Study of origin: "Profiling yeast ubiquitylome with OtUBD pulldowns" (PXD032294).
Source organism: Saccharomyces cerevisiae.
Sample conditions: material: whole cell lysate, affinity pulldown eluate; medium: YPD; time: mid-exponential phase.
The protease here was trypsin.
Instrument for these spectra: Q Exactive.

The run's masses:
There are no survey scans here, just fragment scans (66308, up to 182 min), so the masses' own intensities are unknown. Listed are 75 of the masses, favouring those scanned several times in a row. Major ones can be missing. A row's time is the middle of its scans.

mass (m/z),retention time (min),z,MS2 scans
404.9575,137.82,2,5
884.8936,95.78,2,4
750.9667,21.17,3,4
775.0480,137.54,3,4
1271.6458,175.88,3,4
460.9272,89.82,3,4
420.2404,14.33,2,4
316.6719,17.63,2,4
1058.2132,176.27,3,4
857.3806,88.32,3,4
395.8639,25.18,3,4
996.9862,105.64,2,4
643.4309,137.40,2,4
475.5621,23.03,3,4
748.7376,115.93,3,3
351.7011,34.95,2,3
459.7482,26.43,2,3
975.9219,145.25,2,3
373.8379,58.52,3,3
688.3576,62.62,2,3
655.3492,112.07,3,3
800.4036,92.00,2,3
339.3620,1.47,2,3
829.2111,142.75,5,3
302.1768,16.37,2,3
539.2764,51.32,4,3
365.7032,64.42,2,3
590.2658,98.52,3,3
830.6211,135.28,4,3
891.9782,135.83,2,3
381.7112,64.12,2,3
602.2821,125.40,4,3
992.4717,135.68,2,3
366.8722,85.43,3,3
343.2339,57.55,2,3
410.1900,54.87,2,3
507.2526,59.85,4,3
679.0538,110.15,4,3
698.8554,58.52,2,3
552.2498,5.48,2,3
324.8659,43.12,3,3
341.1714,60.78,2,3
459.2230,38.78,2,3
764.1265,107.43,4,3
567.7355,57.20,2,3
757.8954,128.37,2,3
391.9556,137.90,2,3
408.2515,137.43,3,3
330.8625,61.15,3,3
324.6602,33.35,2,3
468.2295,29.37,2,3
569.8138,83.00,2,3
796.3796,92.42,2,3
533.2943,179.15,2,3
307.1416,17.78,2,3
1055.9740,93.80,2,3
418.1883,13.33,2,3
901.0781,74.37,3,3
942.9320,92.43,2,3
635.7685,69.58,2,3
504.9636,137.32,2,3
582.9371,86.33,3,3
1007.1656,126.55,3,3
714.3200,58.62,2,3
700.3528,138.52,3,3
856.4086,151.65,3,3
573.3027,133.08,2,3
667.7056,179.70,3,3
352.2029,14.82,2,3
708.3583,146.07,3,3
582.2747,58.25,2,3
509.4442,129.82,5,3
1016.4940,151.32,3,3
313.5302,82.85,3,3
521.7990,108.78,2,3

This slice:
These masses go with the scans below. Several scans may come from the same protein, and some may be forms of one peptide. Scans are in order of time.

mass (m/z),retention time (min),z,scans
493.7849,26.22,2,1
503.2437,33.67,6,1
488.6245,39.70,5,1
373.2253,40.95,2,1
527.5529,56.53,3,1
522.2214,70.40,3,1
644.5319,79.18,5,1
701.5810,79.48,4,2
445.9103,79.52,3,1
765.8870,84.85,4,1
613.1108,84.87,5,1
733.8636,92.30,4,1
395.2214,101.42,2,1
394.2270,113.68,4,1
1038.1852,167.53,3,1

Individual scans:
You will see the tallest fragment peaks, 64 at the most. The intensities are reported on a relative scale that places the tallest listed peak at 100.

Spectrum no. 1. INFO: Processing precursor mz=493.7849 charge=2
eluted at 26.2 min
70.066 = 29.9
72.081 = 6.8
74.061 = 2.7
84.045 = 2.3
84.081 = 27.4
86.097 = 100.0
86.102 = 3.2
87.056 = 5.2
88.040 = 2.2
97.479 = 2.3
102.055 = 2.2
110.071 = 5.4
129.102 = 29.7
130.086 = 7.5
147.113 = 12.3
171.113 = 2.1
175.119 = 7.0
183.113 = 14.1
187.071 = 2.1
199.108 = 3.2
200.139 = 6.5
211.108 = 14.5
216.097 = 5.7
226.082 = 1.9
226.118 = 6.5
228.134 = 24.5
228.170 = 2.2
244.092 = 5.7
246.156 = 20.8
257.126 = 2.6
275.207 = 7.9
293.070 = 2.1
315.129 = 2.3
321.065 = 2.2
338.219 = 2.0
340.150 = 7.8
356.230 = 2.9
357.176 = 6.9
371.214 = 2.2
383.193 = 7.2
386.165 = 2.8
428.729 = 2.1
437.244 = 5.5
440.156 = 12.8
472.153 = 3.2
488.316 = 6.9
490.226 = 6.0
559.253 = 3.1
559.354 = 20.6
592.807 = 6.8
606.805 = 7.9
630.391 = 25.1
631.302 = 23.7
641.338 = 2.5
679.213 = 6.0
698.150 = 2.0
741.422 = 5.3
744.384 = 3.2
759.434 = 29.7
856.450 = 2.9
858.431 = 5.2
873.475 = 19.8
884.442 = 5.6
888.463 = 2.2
Proposed peptide: LNEAANVKK
Chance of being right: 99%
Source protein: GMP synthase [glutamine-hydrolyzing] (GUA1, P38625)
Interpreted peaks:
70.066 = 29.9 unassigned
72.081 = 6.8 immonium V
74.061 = 2.7 unassigned
84.045 = 2.3 immonium E-H2O
84.081 = 27.4 immonium K-NH3
86.097 = 100.0 immonium L/I
86.102 = 3.2 unassigned
87.056 = 5.2 immonium N
88.040 = 2.2 unassigned
97.479 = 2.3 unassigned
102.055 = 2.2 immonium E
110.071 = 5.4 unassigned
129.102 = 29.7 y1-H2O
130.086 = 7.5 y1-NH3
147.113 = 12.3 y1
171.113 = 2.1 unassigned
175.119 = 7.0 unassigned
183.113 = 14.1 unassigned
187.071 = 2.1 unassigned
199.108 = 3.2 unassigned
200.139 = 6.5 a2
211.108 = 14.5 b2-NH3
216.097 = 5.7 int. NE-CO
226.082 = 1.9 int. NE-H2O
226.118 = 6.5 unassigned
228.134 = 24.5 b2
228.170 = 2.2 int. VK
244.092 = 5.7 int. NE
246.156 = 20.8 unassigned
257.126 = 2.6 int. AAN
275.207 = 7.9 y2
293.070 = 2.1 unassigned
315.129 = 2.3 int. NEA
321.065 = 2.2 unassigned
338.219 = 2.0 unassigned
340.150 = 7.8 b3-NH3
356.230 = 2.9 unassigned
357.176 = 6.9 b3
371.214 = 2.2 y7-H2O^2+
383.193 = 7.2 unassigned
386.165 = 2.8 int. NEAA
428.729 = 2.1 y8-NH3^2+
437.244 = 5.5 y8^2+
440.156 = 12.8 unassigned
472.153 = 3.2 unassigned
488.316 = 6.9 y4
490.226 = 6.0 unassigned
559.253 = 3.1 unassigned
559.354 = 20.6 y5
592.807 = 6.8 unassigned
606.805 = 7.9 unassigned
630.391 = 25.1 y6
631.302 = 23.7 unassigned
641.338 = 2.5 unassigned
679.213 = 6.0 unassigned
698.150 = 2.0 unassigned
741.422 = 5.3 y7-H2O
744.384 = 3.2 unassigned
759.434 = 29.7 y7
856.450 = 2.9 y8-NH3
858.431 = 5.2 unassigned
873.475 = 19.8 y8
884.442 = 5.6 unassigned
888.463 = 2.2 unassigned

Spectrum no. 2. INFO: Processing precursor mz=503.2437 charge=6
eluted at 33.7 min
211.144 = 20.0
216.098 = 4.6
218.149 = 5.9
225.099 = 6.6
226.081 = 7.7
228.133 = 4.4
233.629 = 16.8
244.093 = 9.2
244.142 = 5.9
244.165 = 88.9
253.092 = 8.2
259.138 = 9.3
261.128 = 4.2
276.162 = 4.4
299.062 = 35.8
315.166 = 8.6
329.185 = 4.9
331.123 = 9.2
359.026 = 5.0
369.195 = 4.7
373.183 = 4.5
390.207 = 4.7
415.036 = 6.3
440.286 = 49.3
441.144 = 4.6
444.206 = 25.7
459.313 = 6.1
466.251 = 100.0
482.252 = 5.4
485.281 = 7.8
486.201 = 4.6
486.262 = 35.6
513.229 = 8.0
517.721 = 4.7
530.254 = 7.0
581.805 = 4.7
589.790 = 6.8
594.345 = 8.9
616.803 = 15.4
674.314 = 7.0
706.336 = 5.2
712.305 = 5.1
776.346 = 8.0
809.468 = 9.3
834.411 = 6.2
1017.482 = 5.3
Proposed peptide: LSNESQPLLNHDDHDHSHESKKPGHR
Chance of being right: 90%
Source protein: Vacuolar zinc transporter ZRC1 (ZRC1, P20107)
Interpreted peaks:
211.144 = 20.0 unassigned
216.098 = 4.6 unassigned
218.149 = 5.9 unassigned
225.099 = 6.6 unassigned
226.081 = 7.7 unassigned
228.133 = 4.4 unassigned
233.629 = 16.8 y4^2+
244.093 = 9.2 unassigned
244.142 = 5.9 unassigned
244.165 = 88.9 unassigned
253.092 = 8.2 unassigned
259.138 = 9.3 unassigned
261.128 = 4.2 unassigned
276.162 = 4.4 unassigned
299.062 = 35.8 unassigned
315.166 = 8.6 b3
329.185 = 4.9 unassigned
331.123 = 9.2 int. SNE
359.026 = 5.0 unassigned
369.195 = 4.7 y3
373.183 = 4.5 unassigned
390.207 = 4.7 unassigned
415.036 = 6.3 unassigned
440.286 = 49.3 unassigned
441.144 = 4.6 unassigned
444.206 = 25.7 b4
459.313 = 6.1 unassigned
466.251 = 100.0 y4
482.252 = 5.4 unassigned
485.281 = 7.8 unassigned
486.201 = 4.6 unassigned
486.262 = 35.6 unassigned
513.229 = 8.0 b5-H2O
517.721 = 4.7 unassigned
530.254 = 7.0 unassigned
581.805 = 4.7 y10^2+
589.790 = 6.8 unassigned
594.345 = 8.9 y5
616.803 = 15.4 unassigned
674.314 = 7.0 unassigned
706.336 = 5.2 unassigned
712.305 = 5.1 unassigned
776.346 = 8.0 unassigned
809.468 = 9.3 y7
834.411 = 6.2 unassigned
1017.482 = 5.3 unassigned

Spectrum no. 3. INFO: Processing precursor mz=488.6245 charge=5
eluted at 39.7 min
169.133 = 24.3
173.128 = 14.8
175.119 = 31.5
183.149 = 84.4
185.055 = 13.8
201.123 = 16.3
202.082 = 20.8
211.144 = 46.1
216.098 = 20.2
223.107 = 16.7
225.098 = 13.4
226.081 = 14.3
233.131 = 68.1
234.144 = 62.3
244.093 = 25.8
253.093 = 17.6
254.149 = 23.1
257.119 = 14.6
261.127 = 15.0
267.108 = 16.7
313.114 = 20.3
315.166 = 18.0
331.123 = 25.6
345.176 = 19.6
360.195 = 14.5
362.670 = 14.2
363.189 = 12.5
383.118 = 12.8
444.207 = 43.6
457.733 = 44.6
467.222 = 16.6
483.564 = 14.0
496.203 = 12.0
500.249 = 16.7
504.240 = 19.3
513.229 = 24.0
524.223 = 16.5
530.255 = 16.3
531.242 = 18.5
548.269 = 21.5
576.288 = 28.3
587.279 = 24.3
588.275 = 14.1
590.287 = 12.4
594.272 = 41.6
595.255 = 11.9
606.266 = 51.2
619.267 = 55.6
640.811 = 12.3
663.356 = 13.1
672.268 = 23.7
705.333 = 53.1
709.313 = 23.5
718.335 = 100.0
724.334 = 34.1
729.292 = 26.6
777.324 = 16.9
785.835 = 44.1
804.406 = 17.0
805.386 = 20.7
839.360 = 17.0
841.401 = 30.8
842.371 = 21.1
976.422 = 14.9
Proposed peptide: LSNESQPLLNHDDHDHSHESK
Chance of being right: 99%
Source protein: Vacuolar zinc transporter ZRC1 (ZRC1, P20107)
Interpreted peaks:
169.133 = 24.3 unassigned
173.128 = 14.8 a2
175.119 = 31.5 unassigned
183.149 = 84.4 unassigned
185.055 = 13.8 unassigned
201.123 = 16.3 b2
202.082 = 20.8 unassigned
211.144 = 46.1 unassigned
216.098 = 20.2 unassigned
223.107 = 16.7 unassigned
225.098 = 13.4 unassigned
226.081 = 14.3 unassigned
233.131 = 68.1 unassigned
234.144 = 62.3 y2
244.093 = 25.8 unassigned
253.093 = 17.6 unassigned
254.149 = 23.1 unassigned
257.119 = 14.6 unassigned
261.127 = 15.0 unassigned
267.108 = 16.7 unassigned
313.114 = 20.3 int. SNE-H2O
315.166 = 18.0 b3
331.123 = 25.6 int. SNE
345.176 = 19.6 y3-H2O
360.195 = 14.5 unassigned
362.670 = 14.2 y6^2+
363.189 = 12.5 y3
383.118 = 12.8 unassigned
444.207 = 43.6 b4
457.733 = 44.6 unassigned
467.222 = 16.6 unassigned
483.564 = 14.0 unassigned
496.203 = 12.0 unassigned
500.249 = 16.7 y4
504.240 = 19.3 unassigned
513.229 = 24.0 b5-H2O
524.223 = 16.5 y13^3+
530.255 = 16.3 unassigned
531.242 = 18.5 b5
548.269 = 21.5 unassigned
576.288 = 28.3 unassigned
587.279 = 24.3 y5
588.275 = 14.1 unassigned
590.287 = 12.4 unassigned
594.272 = 41.6 y15^3+
595.255 = 11.9 unassigned
606.266 = 51.2 unassigned
619.267 = 55.6 unassigned
640.811 = 12.3 unassigned
663.356 = 13.1 unassigned
672.268 = 23.7 y11^2+
705.333 = 53.1 unassigned
709.313 = 23.5 unassigned
718.335 = 100.0 unassigned
724.334 = 34.1 y6
729.292 = 26.6 y12^2+
777.324 = 16.9 y13-NH3^2+
785.835 = 44.1 y13^2+
804.406 = 17.0 unassigned
805.386 = 20.7 unassigned
839.360 = 17.0 y7
841.401 = 30.8 unassigned
842.371 = 21.1 y14^2+
976.422 = 14.9 y8

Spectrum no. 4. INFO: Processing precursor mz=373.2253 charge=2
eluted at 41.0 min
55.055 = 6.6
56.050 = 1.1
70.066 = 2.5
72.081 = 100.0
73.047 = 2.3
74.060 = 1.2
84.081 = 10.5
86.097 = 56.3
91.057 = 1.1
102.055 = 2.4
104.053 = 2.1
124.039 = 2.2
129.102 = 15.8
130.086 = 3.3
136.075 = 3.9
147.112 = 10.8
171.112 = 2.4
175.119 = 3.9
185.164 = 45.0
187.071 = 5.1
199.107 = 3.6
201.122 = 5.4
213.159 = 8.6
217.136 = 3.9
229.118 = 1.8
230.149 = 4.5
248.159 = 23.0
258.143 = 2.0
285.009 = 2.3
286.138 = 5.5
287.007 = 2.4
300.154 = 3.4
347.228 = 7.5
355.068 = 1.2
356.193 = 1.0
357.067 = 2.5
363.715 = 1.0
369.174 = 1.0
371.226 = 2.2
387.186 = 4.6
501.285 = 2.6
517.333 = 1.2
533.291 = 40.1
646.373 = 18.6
Proposed peptide: VLGEVTK
Chance of being right: 99%
Source protein: GMP synthase [glutamine-hydrolyzing] (GUA1, P38625)
Interpreted peaks:
55.055 = 6.6 unassigned
56.050 = 1.1 unassigned
70.066 = 2.5 unassigned
72.081 = 100.0 immonium V
73.047 = 2.3 unassigned
74.060 = 1.2 immonium T
84.081 = 10.5 immonium K-NH3
86.097 = 56.3 immonium L/I
91.057 = 1.1 unassigned
102.055 = 2.4 immonium E
104.053 = 2.1 unassigned
124.039 = 2.2 unassigned
129.102 = 15.8 y1-H2O
130.086 = 3.3 y1-NH3
136.075 = 3.9 unassigned
147.112 = 10.8 y1
171.112 = 2.4 int. LG
175.119 = 3.9 unassigned
185.164 = 45.0 a2
187.071 = 5.1 int. GE
199.107 = 3.6 unassigned
201.122 = 5.4 int. VT
213.159 = 8.6 b2
217.136 = 3.9 unassigned
229.118 = 1.8 int. EV
230.149 = 4.5 y2-H2O
248.159 = 23.0 y2
258.143 = 2.0 y5-H2O^2+
285.009 = 2.3 unassigned
286.138 = 5.5 int. GEV
287.007 = 2.4 unassigned
300.154 = 3.4 int. LGE
347.228 = 7.5 y3
355.068 = 1.2 unassigned
356.193 = 1.0 unassigned
357.067 = 2.5 unassigned
363.715 = 1.0 unassigned
369.174 = 1.0 unassigned
371.226 = 2.2 unassigned
387.186 = 4.6 int. GEVT
501.285 = 2.6 unassigned
517.333 = 1.2 unassigned
533.291 = 40.1 y5
646.373 = 18.6 y6

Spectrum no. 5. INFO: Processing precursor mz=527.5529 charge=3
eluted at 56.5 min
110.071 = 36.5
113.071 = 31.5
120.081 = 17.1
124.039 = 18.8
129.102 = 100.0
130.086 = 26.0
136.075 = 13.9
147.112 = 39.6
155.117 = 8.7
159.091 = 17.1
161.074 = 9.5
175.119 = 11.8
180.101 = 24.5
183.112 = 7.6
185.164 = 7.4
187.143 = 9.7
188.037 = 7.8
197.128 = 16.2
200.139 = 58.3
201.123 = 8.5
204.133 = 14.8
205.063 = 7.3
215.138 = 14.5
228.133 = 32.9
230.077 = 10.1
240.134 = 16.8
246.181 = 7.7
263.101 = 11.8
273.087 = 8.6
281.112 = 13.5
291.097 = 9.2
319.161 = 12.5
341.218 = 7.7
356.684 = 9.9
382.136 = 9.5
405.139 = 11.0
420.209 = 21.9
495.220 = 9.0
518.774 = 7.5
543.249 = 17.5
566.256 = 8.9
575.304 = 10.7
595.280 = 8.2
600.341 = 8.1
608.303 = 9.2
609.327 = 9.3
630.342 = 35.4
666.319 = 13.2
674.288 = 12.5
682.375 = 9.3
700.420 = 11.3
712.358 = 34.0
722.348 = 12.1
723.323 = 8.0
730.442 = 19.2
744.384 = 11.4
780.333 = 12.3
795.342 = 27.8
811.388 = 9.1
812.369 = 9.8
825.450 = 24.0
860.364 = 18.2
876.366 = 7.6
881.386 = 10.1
Proposed peptide: GM[Oxidation]NDSTVWMSHGDK
Chance of being right: 90%
Source protein: GMP synthase [glutamine-hydrolyzing] (GUA1, P38625)
Interpreted peaks:
110.071 = 36.5 immonium H
113.071 = 31.5 unassigned
120.081 = 17.1 unassigned
124.039 = 18.8 unassigned
129.102 = 100.0 y1-H2O
130.086 = 26.0 y1-NH3
136.075 = 13.9 unassigned
147.112 = 39.6 y1
155.117 = 8.7 unassigned
159.091 = 17.1 immonium W
161.074 = 9.5 unassigned
175.119 = 11.8 unassigned
180.101 = 24.5 unassigned
183.112 = 7.6 unassigned
185.164 = 7.4 unassigned
187.143 = 9.7 unassigned
188.037 = 7.8 unassigned
197.128 = 16.2 unassigned
200.139 = 58.3 unassigned
201.123 = 8.5 unassigned
204.133 = 14.8 unassigned
205.063 = 7.3 b2
215.138 = 14.5 unassigned
228.133 = 32.9 unassigned
230.077 = 10.1 unassigned
240.134 = 16.8 unassigned
246.181 = 7.7 unassigned
263.101 = 11.8 unassigned
273.087 = 8.6 unassigned
281.112 = 13.5 unassigned
291.097 = 9.2 unassigned
319.161 = 12.5 y3
341.218 = 7.7 unassigned
356.684 = 9.9 unassigned
382.136 = 9.5 unassigned
405.139 = 11.0 unassigned
420.209 = 21.9 unassigned
495.220 = 9.0 unassigned
518.774 = 7.5 unassigned
543.249 = 17.5 y5
566.256 = 8.9 unassigned
575.304 = 10.7 unassigned
595.280 = 8.2 unassigned
600.341 = 8.1 unassigned
608.303 = 9.2 unassigned
609.327 = 9.3 unassigned
630.342 = 35.4 unassigned
666.319 = 13.2 unassigned
674.288 = 12.5 y6
682.375 = 9.3 unassigned
700.420 = 11.3 unassigned
712.358 = 34.0 unassigned
722.348 = 12.1 unassigned
723.323 = 8.0 unassigned
730.442 = 19.2 unassigned
744.384 = 11.4 unassigned
780.333 = 12.3 unassigned
795.342 = 27.8 unassigned
811.388 = 9.1 unassigned
812.369 = 9.8 unassigned
825.450 = 24.0 unassigned
860.364 = 18.2 y7
876.366 = 7.6 unassigned
881.386 = 10.1 unassigned

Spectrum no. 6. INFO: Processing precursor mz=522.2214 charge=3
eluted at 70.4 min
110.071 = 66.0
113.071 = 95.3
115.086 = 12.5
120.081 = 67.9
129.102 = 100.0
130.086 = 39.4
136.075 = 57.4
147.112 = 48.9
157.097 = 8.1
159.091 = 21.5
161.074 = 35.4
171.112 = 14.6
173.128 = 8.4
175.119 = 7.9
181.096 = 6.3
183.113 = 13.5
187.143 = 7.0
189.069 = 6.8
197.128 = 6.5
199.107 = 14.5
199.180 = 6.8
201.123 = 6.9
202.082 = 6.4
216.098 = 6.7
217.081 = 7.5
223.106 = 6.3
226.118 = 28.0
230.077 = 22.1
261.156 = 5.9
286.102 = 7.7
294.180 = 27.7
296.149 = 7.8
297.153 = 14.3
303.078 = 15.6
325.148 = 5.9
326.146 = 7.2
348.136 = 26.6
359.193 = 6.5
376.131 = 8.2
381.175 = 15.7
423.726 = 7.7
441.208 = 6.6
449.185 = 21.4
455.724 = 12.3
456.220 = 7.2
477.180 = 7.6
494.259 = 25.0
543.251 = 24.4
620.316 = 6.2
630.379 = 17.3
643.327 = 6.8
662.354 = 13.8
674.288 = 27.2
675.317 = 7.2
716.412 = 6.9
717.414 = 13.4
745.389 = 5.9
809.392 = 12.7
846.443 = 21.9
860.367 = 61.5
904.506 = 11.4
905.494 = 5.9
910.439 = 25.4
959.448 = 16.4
Relative to scan 5, this peptide measures about 15.99 Da lighter. Recurring here: scan 5's y1, y5, y6 and y7. Shifted by that mass: that scan's b2 to 189.069.
Proposed peptide: GMNDSTVWMSHGDK
Chance of being right: 99%
Source protein: GMP synthase [glutamine-hydrolyzing] (GUA1, P38625)
Interpreted peaks:
110.071 = 66.0 immonium H
113.071 = 95.3 unassigned
115.086 = 12.5 unassigned
120.081 = 67.9 unassigned
129.102 = 100.0 y1-H2O
130.086 = 39.4 y1-NH3
136.075 = 57.4 unassigned
147.112 = 48.9 y1
157.097 = 8.1 unassigned
159.091 = 21.5 immonium W
161.074 = 35.4 a2
171.112 = 14.6 unassigned
173.128 = 8.4 unassigned
175.119 = 7.9 unassigned
181.096 = 6.3 unassigned
183.113 = 13.5 unassigned
187.143 = 7.0 unassigned
189.069 = 6.8 b2
197.128 = 6.5 unassigned
199.107 = 14.5 unassigned
199.180 = 6.8 unassigned
201.123 = 6.9 unassigned
202.082 = 6.4 unassigned
216.098 = 6.7 unassigned
217.081 = 7.5 unassigned
223.106 = 6.3 unassigned
226.118 = 28.0 unassigned
230.077 = 22.1 unassigned
261.156 = 5.9 unassigned
286.102 = 7.7 unassigned
294.180 = 27.7 unassigned
296.149 = 7.8 unassigned
297.153 = 14.3 unassigned
303.078 = 15.6 unassigned
325.148 = 5.9 unassigned
326.146 = 7.2 unassigned
348.136 = 26.6 unassigned
359.193 = 6.5 unassigned
376.131 = 8.2 unassigned
381.175 = 15.7 unassigned
423.726 = 7.7 unassigned
441.208 = 6.6 unassigned
449.185 = 21.4 unassigned
455.724 = 12.3 unassigned
456.220 = 7.2 y4
477.180 = 7.6 unassigned
494.259 = 25.0 unassigned
543.251 = 24.4 y5
620.316 = 6.2 unassigned
630.379 = 17.3 unassigned
643.327 = 6.8 unassigned
662.354 = 13.8 unassigned
674.288 = 27.2 y6
675.317 = 7.2 unassigned
716.412 = 6.9 unassigned
717.414 = 13.4 unassigned
745.389 = 5.9 unassigned
809.392 = 12.7 unassigned
846.443 = 21.9 unassigned
860.367 = 61.5 y7
904.506 = 11.4 unassigned
905.494 = 5.9 unassigned
910.439 = 25.4 unassigned
959.448 = 16.4 y8

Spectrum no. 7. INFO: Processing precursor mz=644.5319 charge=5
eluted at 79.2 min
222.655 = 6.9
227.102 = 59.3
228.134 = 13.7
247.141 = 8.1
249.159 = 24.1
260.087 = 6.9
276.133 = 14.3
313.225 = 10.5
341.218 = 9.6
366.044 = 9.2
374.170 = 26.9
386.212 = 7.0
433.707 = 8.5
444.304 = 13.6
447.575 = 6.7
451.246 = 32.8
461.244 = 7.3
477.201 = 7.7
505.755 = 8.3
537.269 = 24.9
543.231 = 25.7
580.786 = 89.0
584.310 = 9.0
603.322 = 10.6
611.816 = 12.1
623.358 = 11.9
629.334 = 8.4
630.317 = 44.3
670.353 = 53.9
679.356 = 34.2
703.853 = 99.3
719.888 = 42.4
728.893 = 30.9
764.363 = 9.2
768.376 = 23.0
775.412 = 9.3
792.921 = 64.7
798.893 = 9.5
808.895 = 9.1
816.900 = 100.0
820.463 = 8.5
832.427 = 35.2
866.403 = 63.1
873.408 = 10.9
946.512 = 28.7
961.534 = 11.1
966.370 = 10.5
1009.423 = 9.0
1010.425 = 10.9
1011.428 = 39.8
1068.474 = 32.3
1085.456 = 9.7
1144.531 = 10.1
Proposed peptide: KIFHQHGIHSATVQPEFVSGDVNEDIRR picked at isotope +2
Chance of being right: 90%
Source protein: Vacuolar zinc transporter ZRC1 (ZRC1, P20107)
Interpreted peaks:
222.655 = 6.9 y3^2+
227.102 = 59.3 int. PE
228.134 = 13.7 int. VQ
247.141 = 8.1 unassigned
249.159 = 24.1 unassigned
260.087 = 6.9 int. SGD
276.133 = 14.3 unassigned
313.225 = 10.5 unassigned
341.218 = 9.6 unassigned
366.044 = 9.2 unassigned
374.170 = 26.9 int. PEF
386.212 = 7.0 unassigned
433.707 = 8.5 unassigned
444.304 = 13.6 y3
447.575 = 6.7 unassigned
451.246 = 32.8 y7^2+
461.244 = 7.3 unassigned
477.201 = 7.7 unassigned
505.755 = 8.3 unassigned
537.269 = 24.9 y9^2+
543.231 = 25.7 unassigned
580.786 = 89.0 y10^2+
584.310 = 9.0 b10-H2O^2+
603.322 = 10.6 unassigned
611.816 = 12.1 unassigned
623.358 = 11.9 unassigned
629.334 = 8.4 unassigned
630.317 = 44.3 y11^2+
670.353 = 53.9 unassigned
679.356 = 34.2 b12^2+
703.853 = 99.3 y12^2+
719.888 = 42.4 b13-H2O^2+
728.893 = 30.9 b13^2+
764.363 = 9.2 unassigned
768.376 = 23.0 y13^2+
775.412 = 9.3 unassigned
792.921 = 64.7 b14^2+
798.893 = 9.5 unassigned
808.895 = 9.1 unassigned
816.900 = 100.0 y14^2+
820.463 = 8.5 unassigned
832.427 = 35.2 unassigned
866.403 = 63.1 unassigned
873.408 = 10.9 unassigned
946.512 = 28.7 unassigned
961.534 = 11.1 b8
966.370 = 10.5 unassigned
1009.423 = 9.0 unassigned
1010.425 = 10.9 unassigned
1011.428 = 39.8 unassigned
1068.474 = 32.3 unassigned
1085.456 = 9.7 unassigned
1144.531 = 10.1 unassigned

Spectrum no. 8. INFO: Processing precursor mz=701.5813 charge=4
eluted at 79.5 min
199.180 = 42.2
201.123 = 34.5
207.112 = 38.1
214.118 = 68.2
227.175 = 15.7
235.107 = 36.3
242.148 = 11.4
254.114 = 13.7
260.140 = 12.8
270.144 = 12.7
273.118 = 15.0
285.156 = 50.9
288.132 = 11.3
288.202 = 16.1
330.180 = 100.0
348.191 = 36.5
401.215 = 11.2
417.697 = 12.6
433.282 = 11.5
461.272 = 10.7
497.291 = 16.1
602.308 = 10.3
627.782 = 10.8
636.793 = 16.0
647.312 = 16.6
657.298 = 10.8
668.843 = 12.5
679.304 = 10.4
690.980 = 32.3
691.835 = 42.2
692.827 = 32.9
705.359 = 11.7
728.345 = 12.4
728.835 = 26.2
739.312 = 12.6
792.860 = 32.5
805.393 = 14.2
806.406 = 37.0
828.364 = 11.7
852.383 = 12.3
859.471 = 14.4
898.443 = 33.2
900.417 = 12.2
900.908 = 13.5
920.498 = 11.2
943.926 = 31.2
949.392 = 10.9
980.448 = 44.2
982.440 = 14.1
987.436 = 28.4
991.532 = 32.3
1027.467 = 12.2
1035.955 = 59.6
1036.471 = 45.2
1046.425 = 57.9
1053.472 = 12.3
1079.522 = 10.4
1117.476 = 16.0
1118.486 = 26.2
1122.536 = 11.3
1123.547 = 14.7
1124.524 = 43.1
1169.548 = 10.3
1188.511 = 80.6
Proposed peptide: FSIIAGGSPSSSQEAFDSHGNTEHGRK
Chance of being right: 99%
Source protein: Vacuolar zinc transporter ZRC1 (ZRC1, P20107)
Interpreted peaks:
199.180 = 42.2 unassigned
201.123 = 34.5 unassigned
207.112 = 38.1 a2
214.118 = 68.2 unassigned
227.175 = 15.7 unassigned
235.107 = 36.3 b2
242.148 = 11.4 int. IAG
254.114 = 13.7 unassigned
260.140 = 12.8 unassigned
270.144 = 12.7 unassigned
273.118 = 15.0 int. GNT
285.156 = 50.9 unassigned
288.132 = 11.3 unassigned
288.202 = 16.1 unassigned
330.180 = 100.0 b3-H2O
348.191 = 36.5 b3
401.215 = 11.2 unassigned
417.697 = 12.6 unassigned
433.282 = 11.5 a4
461.272 = 10.7 b4
497.291 = 16.1 y4
602.308 = 10.3 unassigned
627.782 = 10.8 unassigned
636.793 = 16.0 unassigned
647.312 = 16.6 unassigned
657.298 = 10.8 unassigned
668.843 = 12.5 unassigned
679.304 = 10.4 unassigned
690.980 = 32.3 y19^3+
691.835 = 42.2 unassigned
692.827 = 32.9 y12^2+
705.359 = 11.7 unassigned
728.345 = 12.4 y13^2+
728.835 = 26.2 unassigned
739.312 = 12.6 unassigned
792.860 = 32.5 y14^2+
805.393 = 14.2 unassigned
806.406 = 37.0 unassigned
828.364 = 11.7 unassigned
852.383 = 12.3 unassigned
859.471 = 14.4 unassigned
898.443 = 33.2 y8
900.417 = 12.2 y16^2+
900.908 = 13.5 unassigned
920.498 = 11.2 unassigned
943.926 = 31.2 y17^2+
949.392 = 10.9 unassigned
980.448 = 44.2 unassigned
982.440 = 14.1 unassigned
987.436 = 28.4 y18^2+
991.532 = 32.3 unassigned
1027.467 = 12.2 y19-NH3^2+
1035.955 = 59.6 y19^2+
1036.471 = 45.2 unassigned
1046.425 = 57.9 unassigned
1053.472 = 12.3 unassigned
1079.522 = 10.4 unassigned
1117.476 = 16.0 unassigned
1118.486 = 26.2 unassigned
1122.536 = 11.3 y10
1123.547 = 14.7 y10 M+1
1124.524 = 43.1 unassigned
1169.548 = 10.3 unassigned
1188.511 = 80.6 unassigned

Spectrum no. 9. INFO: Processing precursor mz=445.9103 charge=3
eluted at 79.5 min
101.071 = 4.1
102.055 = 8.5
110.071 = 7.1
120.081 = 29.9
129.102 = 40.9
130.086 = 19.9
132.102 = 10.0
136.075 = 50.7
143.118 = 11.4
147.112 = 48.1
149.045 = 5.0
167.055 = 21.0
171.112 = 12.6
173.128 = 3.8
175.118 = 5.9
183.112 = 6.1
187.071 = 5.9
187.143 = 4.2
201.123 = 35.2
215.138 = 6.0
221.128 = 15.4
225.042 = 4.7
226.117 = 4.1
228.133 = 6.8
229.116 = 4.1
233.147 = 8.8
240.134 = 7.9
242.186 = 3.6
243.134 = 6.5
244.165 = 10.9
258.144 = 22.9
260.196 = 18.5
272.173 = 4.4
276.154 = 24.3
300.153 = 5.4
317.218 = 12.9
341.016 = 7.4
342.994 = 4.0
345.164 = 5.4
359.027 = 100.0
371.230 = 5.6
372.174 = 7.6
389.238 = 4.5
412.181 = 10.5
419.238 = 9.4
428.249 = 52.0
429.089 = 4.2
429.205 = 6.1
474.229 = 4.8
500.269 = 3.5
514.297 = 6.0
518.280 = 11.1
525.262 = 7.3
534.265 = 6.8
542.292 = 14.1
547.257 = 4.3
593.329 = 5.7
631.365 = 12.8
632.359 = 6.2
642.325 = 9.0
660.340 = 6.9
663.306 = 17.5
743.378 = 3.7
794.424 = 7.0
Proposed peptide: KADNIYIEEIK
Chance of being right: 99%
Source protein: GMP synthase [glutamine-hydrolyzing] (GUA1, P38625)
Interpreted peaks:
101.071 = 4.1 unassigned
102.055 = 8.5 immonium E
110.071 = 7.1 unassigned
120.081 = 29.9 unassigned
129.102 = 40.9 y1-H2O
130.086 = 19.9 y1-NH3
132.102 = 10.0 unassigned
136.075 = 50.7 immonium Y
143.118 = 11.4 unassigned
147.112 = 48.1 y1
149.045 = 5.0 unassigned
167.055 = 21.0 unassigned
171.112 = 12.6 unassigned
173.128 = 3.8 unassigned
175.118 = 5.9 unassigned
183.112 = 6.1 b2-NH3
187.071 = 5.9 unassigned
187.143 = 4.2 unassigned
201.123 = 35.2 unassigned
215.138 = 6.0 unassigned
221.128 = 15.4 unassigned
225.042 = 4.7 unassigned
226.117 = 4.1 unassigned
228.133 = 6.8 unassigned
229.116 = 4.1 unassigned
233.147 = 8.8 unassigned
240.134 = 7.9 unassigned
242.186 = 3.6 y2-H2O
243.134 = 6.5 unassigned
244.165 = 10.9 unassigned
258.144 = 22.9 unassigned
260.196 = 18.5 y2
272.173 = 4.4 unassigned
276.154 = 24.3 unassigned
300.153 = 5.4 unassigned
317.218 = 12.9 unassigned
341.016 = 7.4 unassigned
342.994 = 4.0 unassigned
345.164 = 5.4 unassigned
359.027 = 100.0 unassigned
371.230 = 5.6 y3-H2O
372.174 = 7.6 int. IEE
389.238 = 4.5 y3
412.181 = 10.5 b4-NH3
419.238 = 9.4 unassigned
428.249 = 52.0 unassigned
429.089 = 4.2 unassigned
429.205 = 6.1 b4
474.229 = 4.8 unassigned
500.269 = 3.5 y4-H2O
514.297 = 6.0 a5
518.280 = 11.1 y4
525.262 = 7.3 b5-NH3
534.265 = 6.8 unassigned
542.292 = 14.1 b5
547.257 = 4.3 unassigned
593.329 = 5.7 unassigned
631.365 = 12.8 y5
632.359 = 6.2 unassigned
642.325 = 9.0 unassigned
660.340 = 6.9 unassigned
663.306 = 17.5 unassigned
743.378 = 3.7 unassigned
794.424 = 7.0 y6

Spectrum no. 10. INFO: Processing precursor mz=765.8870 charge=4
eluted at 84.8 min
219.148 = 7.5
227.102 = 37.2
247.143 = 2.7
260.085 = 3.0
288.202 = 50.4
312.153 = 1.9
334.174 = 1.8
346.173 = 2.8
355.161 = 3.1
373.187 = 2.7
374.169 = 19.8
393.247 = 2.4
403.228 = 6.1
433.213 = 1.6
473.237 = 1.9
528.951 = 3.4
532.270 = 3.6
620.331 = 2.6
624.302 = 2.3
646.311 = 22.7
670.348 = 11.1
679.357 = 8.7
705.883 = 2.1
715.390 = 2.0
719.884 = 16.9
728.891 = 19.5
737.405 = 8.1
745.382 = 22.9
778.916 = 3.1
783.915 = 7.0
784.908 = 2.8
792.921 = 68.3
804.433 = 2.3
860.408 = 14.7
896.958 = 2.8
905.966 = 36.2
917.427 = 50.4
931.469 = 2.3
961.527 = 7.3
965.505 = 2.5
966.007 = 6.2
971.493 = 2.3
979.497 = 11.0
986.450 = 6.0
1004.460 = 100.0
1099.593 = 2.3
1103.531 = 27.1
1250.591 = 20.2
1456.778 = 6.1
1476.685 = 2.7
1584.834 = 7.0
Proposed peptide: KIFHQHGIHSATVQPEFVSGDVNEDIR
Chance of being right: 99%
Source protein: Vacuolar zinc transporter ZRC1 (ZRC1, P20107)
Interpreted peaks:
219.148 = 7.5 int. FV-CO
227.102 = 37.2 int. PE
247.143 = 2.7 int. FV
260.085 = 3.0 int. SGD
288.202 = 50.4 y2
312.153 = 1.9 unassigned
334.174 = 1.8 int. FVS
346.173 = 2.8 unassigned
355.161 = 3.1 int. QPE
373.187 = 2.7 unassigned
374.169 = 19.8 int. PEF
393.247 = 2.4 unassigned
403.228 = 6.1 y3
433.213 = 1.6 unassigned
473.237 = 1.9 int. PEFV
528.951 = 3.4 b14^3+
532.270 = 3.6 y4
620.331 = 2.6 unassigned
624.302 = 2.3 unassigned
646.311 = 22.7 y5
670.348 = 11.1 b12-H2O^2+
679.357 = 8.7 b12^2+
705.883 = 2.1 unassigned
715.390 = 2.0 unassigned
719.884 = 16.9 b13-H2O^2+
728.891 = 19.5 b13^2+
737.405 = 8.1 unassigned
745.382 = 22.9 y6
778.916 = 3.1 unassigned
783.915 = 7.0 b14-H2O^2+
784.908 = 2.8 unassigned
792.921 = 68.3 b14^2+
804.433 = 2.3 unassigned
860.408 = 14.7 y7
896.958 = 2.8 b16-H2O^2+
905.966 = 36.2 b16^2+
917.427 = 50.4 y8
931.469 = 2.3 unassigned
961.527 = 7.3 b8
965.505 = 2.5 unassigned
966.007 = 6.2 unassigned
971.493 = 2.3 unassigned
979.497 = 11.0 b17^2+
986.450 = 6.0 y9-H2O
1004.460 = 100.0 y9
1099.593 = 2.3 unassigned
1103.531 = 27.1 y10
1250.591 = 20.2 y11
1456.778 = 6.1 b13
1476.685 = 2.7 y13
1584.834 = 7.0 b14

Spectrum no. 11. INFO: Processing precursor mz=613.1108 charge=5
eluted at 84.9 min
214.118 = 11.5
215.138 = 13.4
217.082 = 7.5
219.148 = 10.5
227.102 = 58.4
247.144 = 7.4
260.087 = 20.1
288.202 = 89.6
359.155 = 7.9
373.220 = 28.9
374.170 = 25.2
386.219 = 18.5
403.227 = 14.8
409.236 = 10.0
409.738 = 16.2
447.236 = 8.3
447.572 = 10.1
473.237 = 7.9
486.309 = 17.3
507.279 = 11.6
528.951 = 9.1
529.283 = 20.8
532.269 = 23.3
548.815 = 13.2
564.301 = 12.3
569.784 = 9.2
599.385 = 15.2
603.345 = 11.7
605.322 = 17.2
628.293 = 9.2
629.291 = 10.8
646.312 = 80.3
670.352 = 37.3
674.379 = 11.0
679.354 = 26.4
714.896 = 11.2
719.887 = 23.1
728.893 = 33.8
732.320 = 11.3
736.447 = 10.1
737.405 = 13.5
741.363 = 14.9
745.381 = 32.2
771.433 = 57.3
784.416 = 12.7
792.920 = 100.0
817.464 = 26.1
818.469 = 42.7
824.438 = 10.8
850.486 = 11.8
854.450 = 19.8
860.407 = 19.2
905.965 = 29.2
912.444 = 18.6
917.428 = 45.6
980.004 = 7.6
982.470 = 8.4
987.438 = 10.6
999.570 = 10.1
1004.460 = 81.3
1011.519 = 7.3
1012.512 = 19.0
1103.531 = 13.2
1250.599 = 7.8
Proposed peptide: KIFHQHGIHSATVQPEFVSGDVNEDIR picked at isotope +1
Chance of being right: 99%
Source protein: Vacuolar zinc transporter ZRC1 (ZRC1, P20107)
Interpreted peaks:
214.118 = 11.5 int. VN
215.138 = 13.4 unassigned
217.082 = 7.5 unassigned
219.148 = 10.5 int. FV-CO
227.102 = 58.4 int. PE
247.144 = 7.4 int. FV
260.087 = 20.1 int. SGD
288.202 = 89.6 y2
359.155 = 7.9 int. VSGD
373.220 = 28.9 unassigned
374.170 = 25.2 int. PEF
386.219 = 18.5 unassigned
403.227 = 14.8 y3
409.236 = 10.0 unassigned
409.738 = 16.2 unassigned
447.236 = 8.3 unassigned
447.572 = 10.1 unassigned
473.237 = 7.9 int. PEFV
486.309 = 17.3 unassigned
507.279 = 11.6 unassigned
528.951 = 9.1 b14^3+
529.283 = 20.8 b14^3+ M+1
532.269 = 23.3 y4
548.815 = 13.2 unassigned
564.301 = 12.3 unassigned
569.784 = 9.2 unassigned
599.385 = 15.2 unassigned
603.345 = 11.7 unassigned
605.322 = 17.2 unassigned
628.293 = 9.2 y5-H2O
629.291 = 10.8 y5-NH3
646.312 = 80.3 y5
670.352 = 37.3 b12-H2O^2+
674.379 = 11.0 unassigned
679.354 = 26.4 b12^2+
714.896 = 11.2 unassigned
719.887 = 23.1 b13-H2O^2+
728.893 = 33.8 b13^2+
732.320 = 11.3 unassigned
736.447 = 10.1 unassigned
737.405 = 13.5 unassigned
741.363 = 14.9 unassigned
745.381 = 32.2 y6
771.433 = 57.3 unassigned
784.416 = 12.7 b14-NH3^2+
792.920 = 100.0 b14^2+
817.464 = 26.1 unassigned
818.469 = 42.7 unassigned
824.438 = 10.8 unassigned
850.486 = 11.8 unassigned
854.450 = 19.8 unassigned
860.407 = 19.2 y7
905.965 = 29.2 b16^2+
912.444 = 18.6 unassigned
917.428 = 45.6 y8
980.004 = 7.6 unassigned
982.470 = 8.4 unassigned
987.438 = 10.6 y9-NH3
999.570 = 10.1 unassigned
1004.460 = 81.3 y9
1011.519 = 7.3 unassigned
1012.512 = 19.0 unassigned
1103.531 = 13.2 y10
1250.599 = 7.8 y11

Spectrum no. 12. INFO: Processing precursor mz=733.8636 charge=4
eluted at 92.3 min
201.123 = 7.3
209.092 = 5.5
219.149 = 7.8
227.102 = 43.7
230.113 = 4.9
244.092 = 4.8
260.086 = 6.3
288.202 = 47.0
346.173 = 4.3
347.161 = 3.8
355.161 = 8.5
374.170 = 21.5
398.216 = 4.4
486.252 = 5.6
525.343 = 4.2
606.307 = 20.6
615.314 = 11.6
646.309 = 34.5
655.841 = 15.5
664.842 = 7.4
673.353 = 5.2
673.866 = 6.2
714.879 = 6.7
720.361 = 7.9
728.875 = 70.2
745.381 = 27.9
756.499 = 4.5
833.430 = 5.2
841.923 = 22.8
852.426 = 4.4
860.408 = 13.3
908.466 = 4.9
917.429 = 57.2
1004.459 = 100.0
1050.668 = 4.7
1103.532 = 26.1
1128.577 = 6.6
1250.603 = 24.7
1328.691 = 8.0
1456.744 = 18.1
Against scan 10, this peptide measures about 128.09 Da lighter. The peaks in common include that scan's y2, y5, y6, y7, y8, y9, y10 and y11. Shifted by that mass, divided by the ion's charge: that scan's b8 to 833.430 (b7 here), b12^2+ to 615.314 (b11^2+ here), b13 to 1328.691 (b12 here), b13^2+ to 664.842 (b12^2+ here), b14 to 1456.744 (b13 here).
Proposed peptide: IFHQHGIHSATVQPEFVSGDVNEDIR
Chance of being right: 99%
Source protein: Vacuolar zinc transporter ZRC1 (ZRC1, P20107)
Interpreted peaks:
201.123 = 7.3 int. TV
209.092 = 5.5 int. PE-H2O
219.149 = 7.8 unassigned
227.102 = 43.7 int. PE
230.113 = 4.9 unassigned
244.092 = 4.8 int. NE
260.086 = 6.3 int. SGD
288.202 = 47.0 y2
346.173 = 4.3 unassigned
347.161 = 3.8 unassigned
355.161 = 8.5 int. QPE
374.170 = 21.5 int. PEF
398.216 = 4.4 b3
486.252 = 5.6 b13^3+
525.343 = 4.2 unassigned
606.307 = 20.6 b11-H2O^2+
615.314 = 11.6 b11^2+
646.309 = 34.5 y5
655.841 = 15.5 b12-H2O^2+
664.842 = 7.4 b12^2+
673.353 = 5.2 unassigned
673.866 = 6.2 unassigned
714.879 = 6.7 unassigned
720.361 = 7.9 b6
728.875 = 70.2 b13^2+
745.381 = 27.9 y6
756.499 = 4.5 unassigned
833.430 = 5.2 b7
841.923 = 22.8 b15^2+
852.426 = 4.4 y15^2+
860.408 = 13.3 y7
908.466 = 4.9 unassigned
917.429 = 57.2 y8
1004.459 = 100.0 y9
1050.668 = 4.7 unassigned
1103.532 = 26.1 y10
1128.577 = 6.6 b10
1250.603 = 24.7 y11
1328.691 = 8.0 b12
1456.744 = 18.1 b13

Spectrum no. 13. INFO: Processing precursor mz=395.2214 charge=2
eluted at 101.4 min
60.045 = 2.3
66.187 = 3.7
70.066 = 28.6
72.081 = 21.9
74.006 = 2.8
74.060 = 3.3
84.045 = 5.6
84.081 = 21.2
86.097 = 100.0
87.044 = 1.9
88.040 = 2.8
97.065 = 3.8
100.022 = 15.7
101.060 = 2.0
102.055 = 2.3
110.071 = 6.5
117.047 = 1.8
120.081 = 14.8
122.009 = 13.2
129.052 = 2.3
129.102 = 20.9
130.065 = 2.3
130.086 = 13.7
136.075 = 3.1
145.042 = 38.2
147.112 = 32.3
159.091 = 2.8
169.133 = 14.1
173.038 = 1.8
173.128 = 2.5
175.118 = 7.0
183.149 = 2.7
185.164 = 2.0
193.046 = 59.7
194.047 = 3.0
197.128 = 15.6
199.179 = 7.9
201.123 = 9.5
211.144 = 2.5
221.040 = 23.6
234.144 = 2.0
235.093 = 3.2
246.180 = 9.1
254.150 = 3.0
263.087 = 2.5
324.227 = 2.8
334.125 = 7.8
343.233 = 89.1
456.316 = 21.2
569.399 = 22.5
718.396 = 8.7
Proposed peptide: AC[Methylthio]LLPVK
Chance of being right: 99%
Source protein: GMP synthase [glutamine-hydrolyzing] (GUA1, P38625)
Interpreted peaks:
60.045 = 2.3 unassigned
66.187 = 3.7 unassigned
70.066 = 28.6 immonium P
72.081 = 21.9 immonium V
74.006 = 2.8 unassigned
74.060 = 3.3 unassigned
84.045 = 5.6 unassigned
84.081 = 21.2 immonium K-NH3
86.097 = 100.0 immonium L/I
87.044 = 1.9 unassigned
88.040 = 2.8 unassigned
97.065 = 3.8 unassigned
100.022 = 15.7 unassigned
101.060 = 2.0 unassigned
102.055 = 2.3 unassigned
110.071 = 6.5 unassigned
117.047 = 1.8 unassigned
120.081 = 14.8 unassigned
122.009 = 13.2 unassigned
129.052 = 2.3 unassigned
129.102 = 20.9 y1-H2O
130.065 = 2.3 unassigned
130.086 = 13.7 y1-NH3
136.075 = 3.1 unassigned
145.042 = 38.2 unassigned
147.112 = 32.3 y1
159.091 = 2.8 unassigned
169.133 = 14.1 int. PV-CO
173.038 = 1.8 unassigned
173.128 = 2.5 unassigned
175.118 = 7.0 unassigned
183.149 = 2.7 int. LP-CO
185.164 = 2.0 unassigned
193.046 = 59.7 a2
194.047 = 3.0 a2 M+1
197.128 = 15.6 int. PV
199.179 = 7.9 unassigned
201.123 = 9.5 unassigned
211.144 = 2.5 int. LP
221.040 = 23.6 b2
234.144 = 2.0 unassigned
235.093 = 3.2 int. C[Methylthio]L-CO
246.180 = 9.1 y2
254.150 = 3.0 unassigned
263.087 = 2.5 int. C[Methylthio]L
324.227 = 2.8 int. LLP
334.125 = 7.8 b3
343.233 = 89.1 y3
456.316 = 21.2 y4
569.399 = 22.5 y5
718.396 = 8.7 y6

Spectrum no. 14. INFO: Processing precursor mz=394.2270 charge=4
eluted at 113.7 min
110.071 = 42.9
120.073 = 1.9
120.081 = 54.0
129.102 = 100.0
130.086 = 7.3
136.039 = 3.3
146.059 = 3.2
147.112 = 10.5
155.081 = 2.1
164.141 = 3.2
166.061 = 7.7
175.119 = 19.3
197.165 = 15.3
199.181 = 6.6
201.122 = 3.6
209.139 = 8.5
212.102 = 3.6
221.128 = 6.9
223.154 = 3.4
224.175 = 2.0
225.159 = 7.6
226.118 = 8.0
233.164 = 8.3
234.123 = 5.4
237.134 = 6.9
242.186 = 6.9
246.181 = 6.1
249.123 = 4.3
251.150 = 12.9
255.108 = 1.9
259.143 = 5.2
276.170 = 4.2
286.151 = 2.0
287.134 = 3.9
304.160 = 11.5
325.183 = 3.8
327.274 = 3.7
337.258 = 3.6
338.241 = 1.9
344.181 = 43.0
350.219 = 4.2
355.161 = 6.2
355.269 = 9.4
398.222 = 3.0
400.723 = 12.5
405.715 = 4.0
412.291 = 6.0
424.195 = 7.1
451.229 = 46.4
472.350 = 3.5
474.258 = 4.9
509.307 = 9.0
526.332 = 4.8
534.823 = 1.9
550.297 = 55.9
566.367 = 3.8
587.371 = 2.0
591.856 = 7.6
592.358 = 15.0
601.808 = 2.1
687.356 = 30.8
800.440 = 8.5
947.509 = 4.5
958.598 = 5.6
Proposed peptide: KIIGNTFIHVFER
Chance of being right: 99%
Source protein: GMP synthase [glutamine-hydrolyzing] (GUA1, P38625)
Interpreted peaks:
110.071 = 42.9 immonium H
120.073 = 1.9 unassigned
120.081 = 54.0 immonium F
129.102 = 100.0 unassigned
130.086 = 7.3 unassigned
136.039 = 3.3 unassigned
146.059 = 3.2 unassigned
147.112 = 10.5 unassigned
155.081 = 2.1 unassigned
164.141 = 3.2 unassigned
166.061 = 7.7 unassigned
175.119 = 19.3 y1
197.165 = 15.3 unassigned
199.181 = 6.6 unassigned
201.122 = 3.6 unassigned
209.139 = 8.5 int. HV-CO
212.102 = 3.6 unassigned
221.128 = 6.9 int. TF-CO
223.154 = 3.4 int. IH-CO
224.175 = 2.0 b2-H2O
225.159 = 7.6 b2-NH3
226.118 = 8.0 y3^2+
233.164 = 8.3 unassigned
234.123 = 5.4 unassigned
237.134 = 6.9 int. HV
242.186 = 6.9 b2
246.181 = 6.1 unassigned
249.123 = 4.3 int. TF
251.150 = 12.9 int. IH
255.108 = 1.9 unassigned
259.143 = 5.2 unassigned
276.170 = 4.2 unassigned
286.151 = 2.0 y2-H2O
287.134 = 3.9 y2-NH3
304.160 = 11.5 y2
325.183 = 3.8 unassigned
327.274 = 3.7 a3
337.258 = 3.6 b3-H2O
338.241 = 1.9 b3-NH3
344.181 = 43.0 y5^2+
350.219 = 4.2 int. IHV
355.161 = 6.2 unassigned
355.269 = 9.4 b3
398.222 = 3.0 unassigned
400.723 = 12.5 y6^2+
405.715 = 4.0 unassigned
412.291 = 6.0 b4
424.195 = 7.1 unassigned
451.229 = 46.4 y3
472.350 = 3.5 unassigned
474.258 = 4.9 y7^2+
509.307 = 9.0 b5-NH3
526.332 = 4.8 b5
534.823 = 1.9 unassigned
550.297 = 55.9 y4
566.367 = 3.8 unassigned
587.371 = 2.0 unassigned
591.856 = 7.6 unassigned
592.358 = 15.0 unassigned
601.808 = 2.1 unassigned
687.356 = 30.8 y5
800.440 = 8.5 y6
947.509 = 4.5 y7
958.598 = 5.6 unassigned

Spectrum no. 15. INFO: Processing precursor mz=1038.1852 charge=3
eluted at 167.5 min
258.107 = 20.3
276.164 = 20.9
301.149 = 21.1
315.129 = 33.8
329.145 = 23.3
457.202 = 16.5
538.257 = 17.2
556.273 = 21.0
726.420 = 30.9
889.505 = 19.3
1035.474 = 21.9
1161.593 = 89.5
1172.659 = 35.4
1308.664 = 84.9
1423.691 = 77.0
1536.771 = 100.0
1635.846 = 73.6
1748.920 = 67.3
Proposed peptide: AAGEQVSNMFDTILVLDFGSQYSHLITR
Chance of being right: 90%
Source protein: GMP synthase [glutamine-hydrolyzing] (GUA1, P38625)
Interpreted peaks:
258.107 = 20.3 int. EQ
276.164 = 20.9 y2
301.149 = 21.1 a4
315.129 = 33.8 int. GEQ
329.145 = 23.3 b4
457.202 = 16.5 b5
538.257 = 17.2 b6-H2O
556.273 = 21.0 b6
726.420 = 30.9 y6
889.505 = 19.3 unassigned
1035.474 = 21.9 unassigned
1161.593 = 89.5 y10
1172.659 = 35.4 unassigned
1308.664 = 84.9 y11
1423.691 = 77.0 y12
1536.771 = 100.0 y13
1635.846 = 73.6 y14
1748.920 = 67.3 y15

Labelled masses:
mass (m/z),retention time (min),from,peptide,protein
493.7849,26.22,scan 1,LNEAANVKK,GUA1
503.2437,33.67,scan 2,LSNESQPLLNHDDHDHSHESKKPGHR,ZRC1
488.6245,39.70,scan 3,LSNESQPLLNHDDHDHSHESK,ZRC1
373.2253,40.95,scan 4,VLGEVTK,GUA1
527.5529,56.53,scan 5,GM[Oxidation]NDSTVWMSHGDK,GUA1
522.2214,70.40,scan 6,GMNDSTVWMSHGDK,GUA1
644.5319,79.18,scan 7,KIFHQHGIHSATVQPEFVSGDVNEDIRR picked at isotope +2,ZRC1
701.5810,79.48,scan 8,FSIIAGGSPSSSQEAFDSHGNTEHGRK,ZRC1
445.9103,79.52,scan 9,KADNIYIEEIK,GUA1
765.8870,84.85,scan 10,KIFHQHGIHSATVQPEFVSGDVNEDIR,ZRC1
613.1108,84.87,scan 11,KIFHQHGIHSATVQPEFVSGDVNEDIR picked at isotope +1,ZRC1
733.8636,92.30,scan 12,IFHQHGIHSATVQPEFVSGDVNEDIR,ZRC1
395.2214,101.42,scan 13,AC[Methylthio]LLPVK,GUA1
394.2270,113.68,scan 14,KIIGNTFIHVFER,GUA1
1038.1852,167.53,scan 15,AAGEQVSNMFDTILVLDFGSQYSHLITR,GUA1

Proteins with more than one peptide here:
- Scans 1, 4, 5, 6, 9, 13, 14 and 15: 7 peptides of GMP synthase [glutamine-hydrolyzing] (GUA1, P38625). These scans cover residues 2-29, 128-141, 263-271, 305-317, 412-418, 426-436 and 449-455 of its 525 residues.
- Scans 2, 3, 7, 8, 10, 11 and 12: 6 peptides of Vacuolar zinc transporter ZRC1 (ZRC1, P20107). These scans cover residues 203-228, 357-384 and 386-412 of its 442 residues.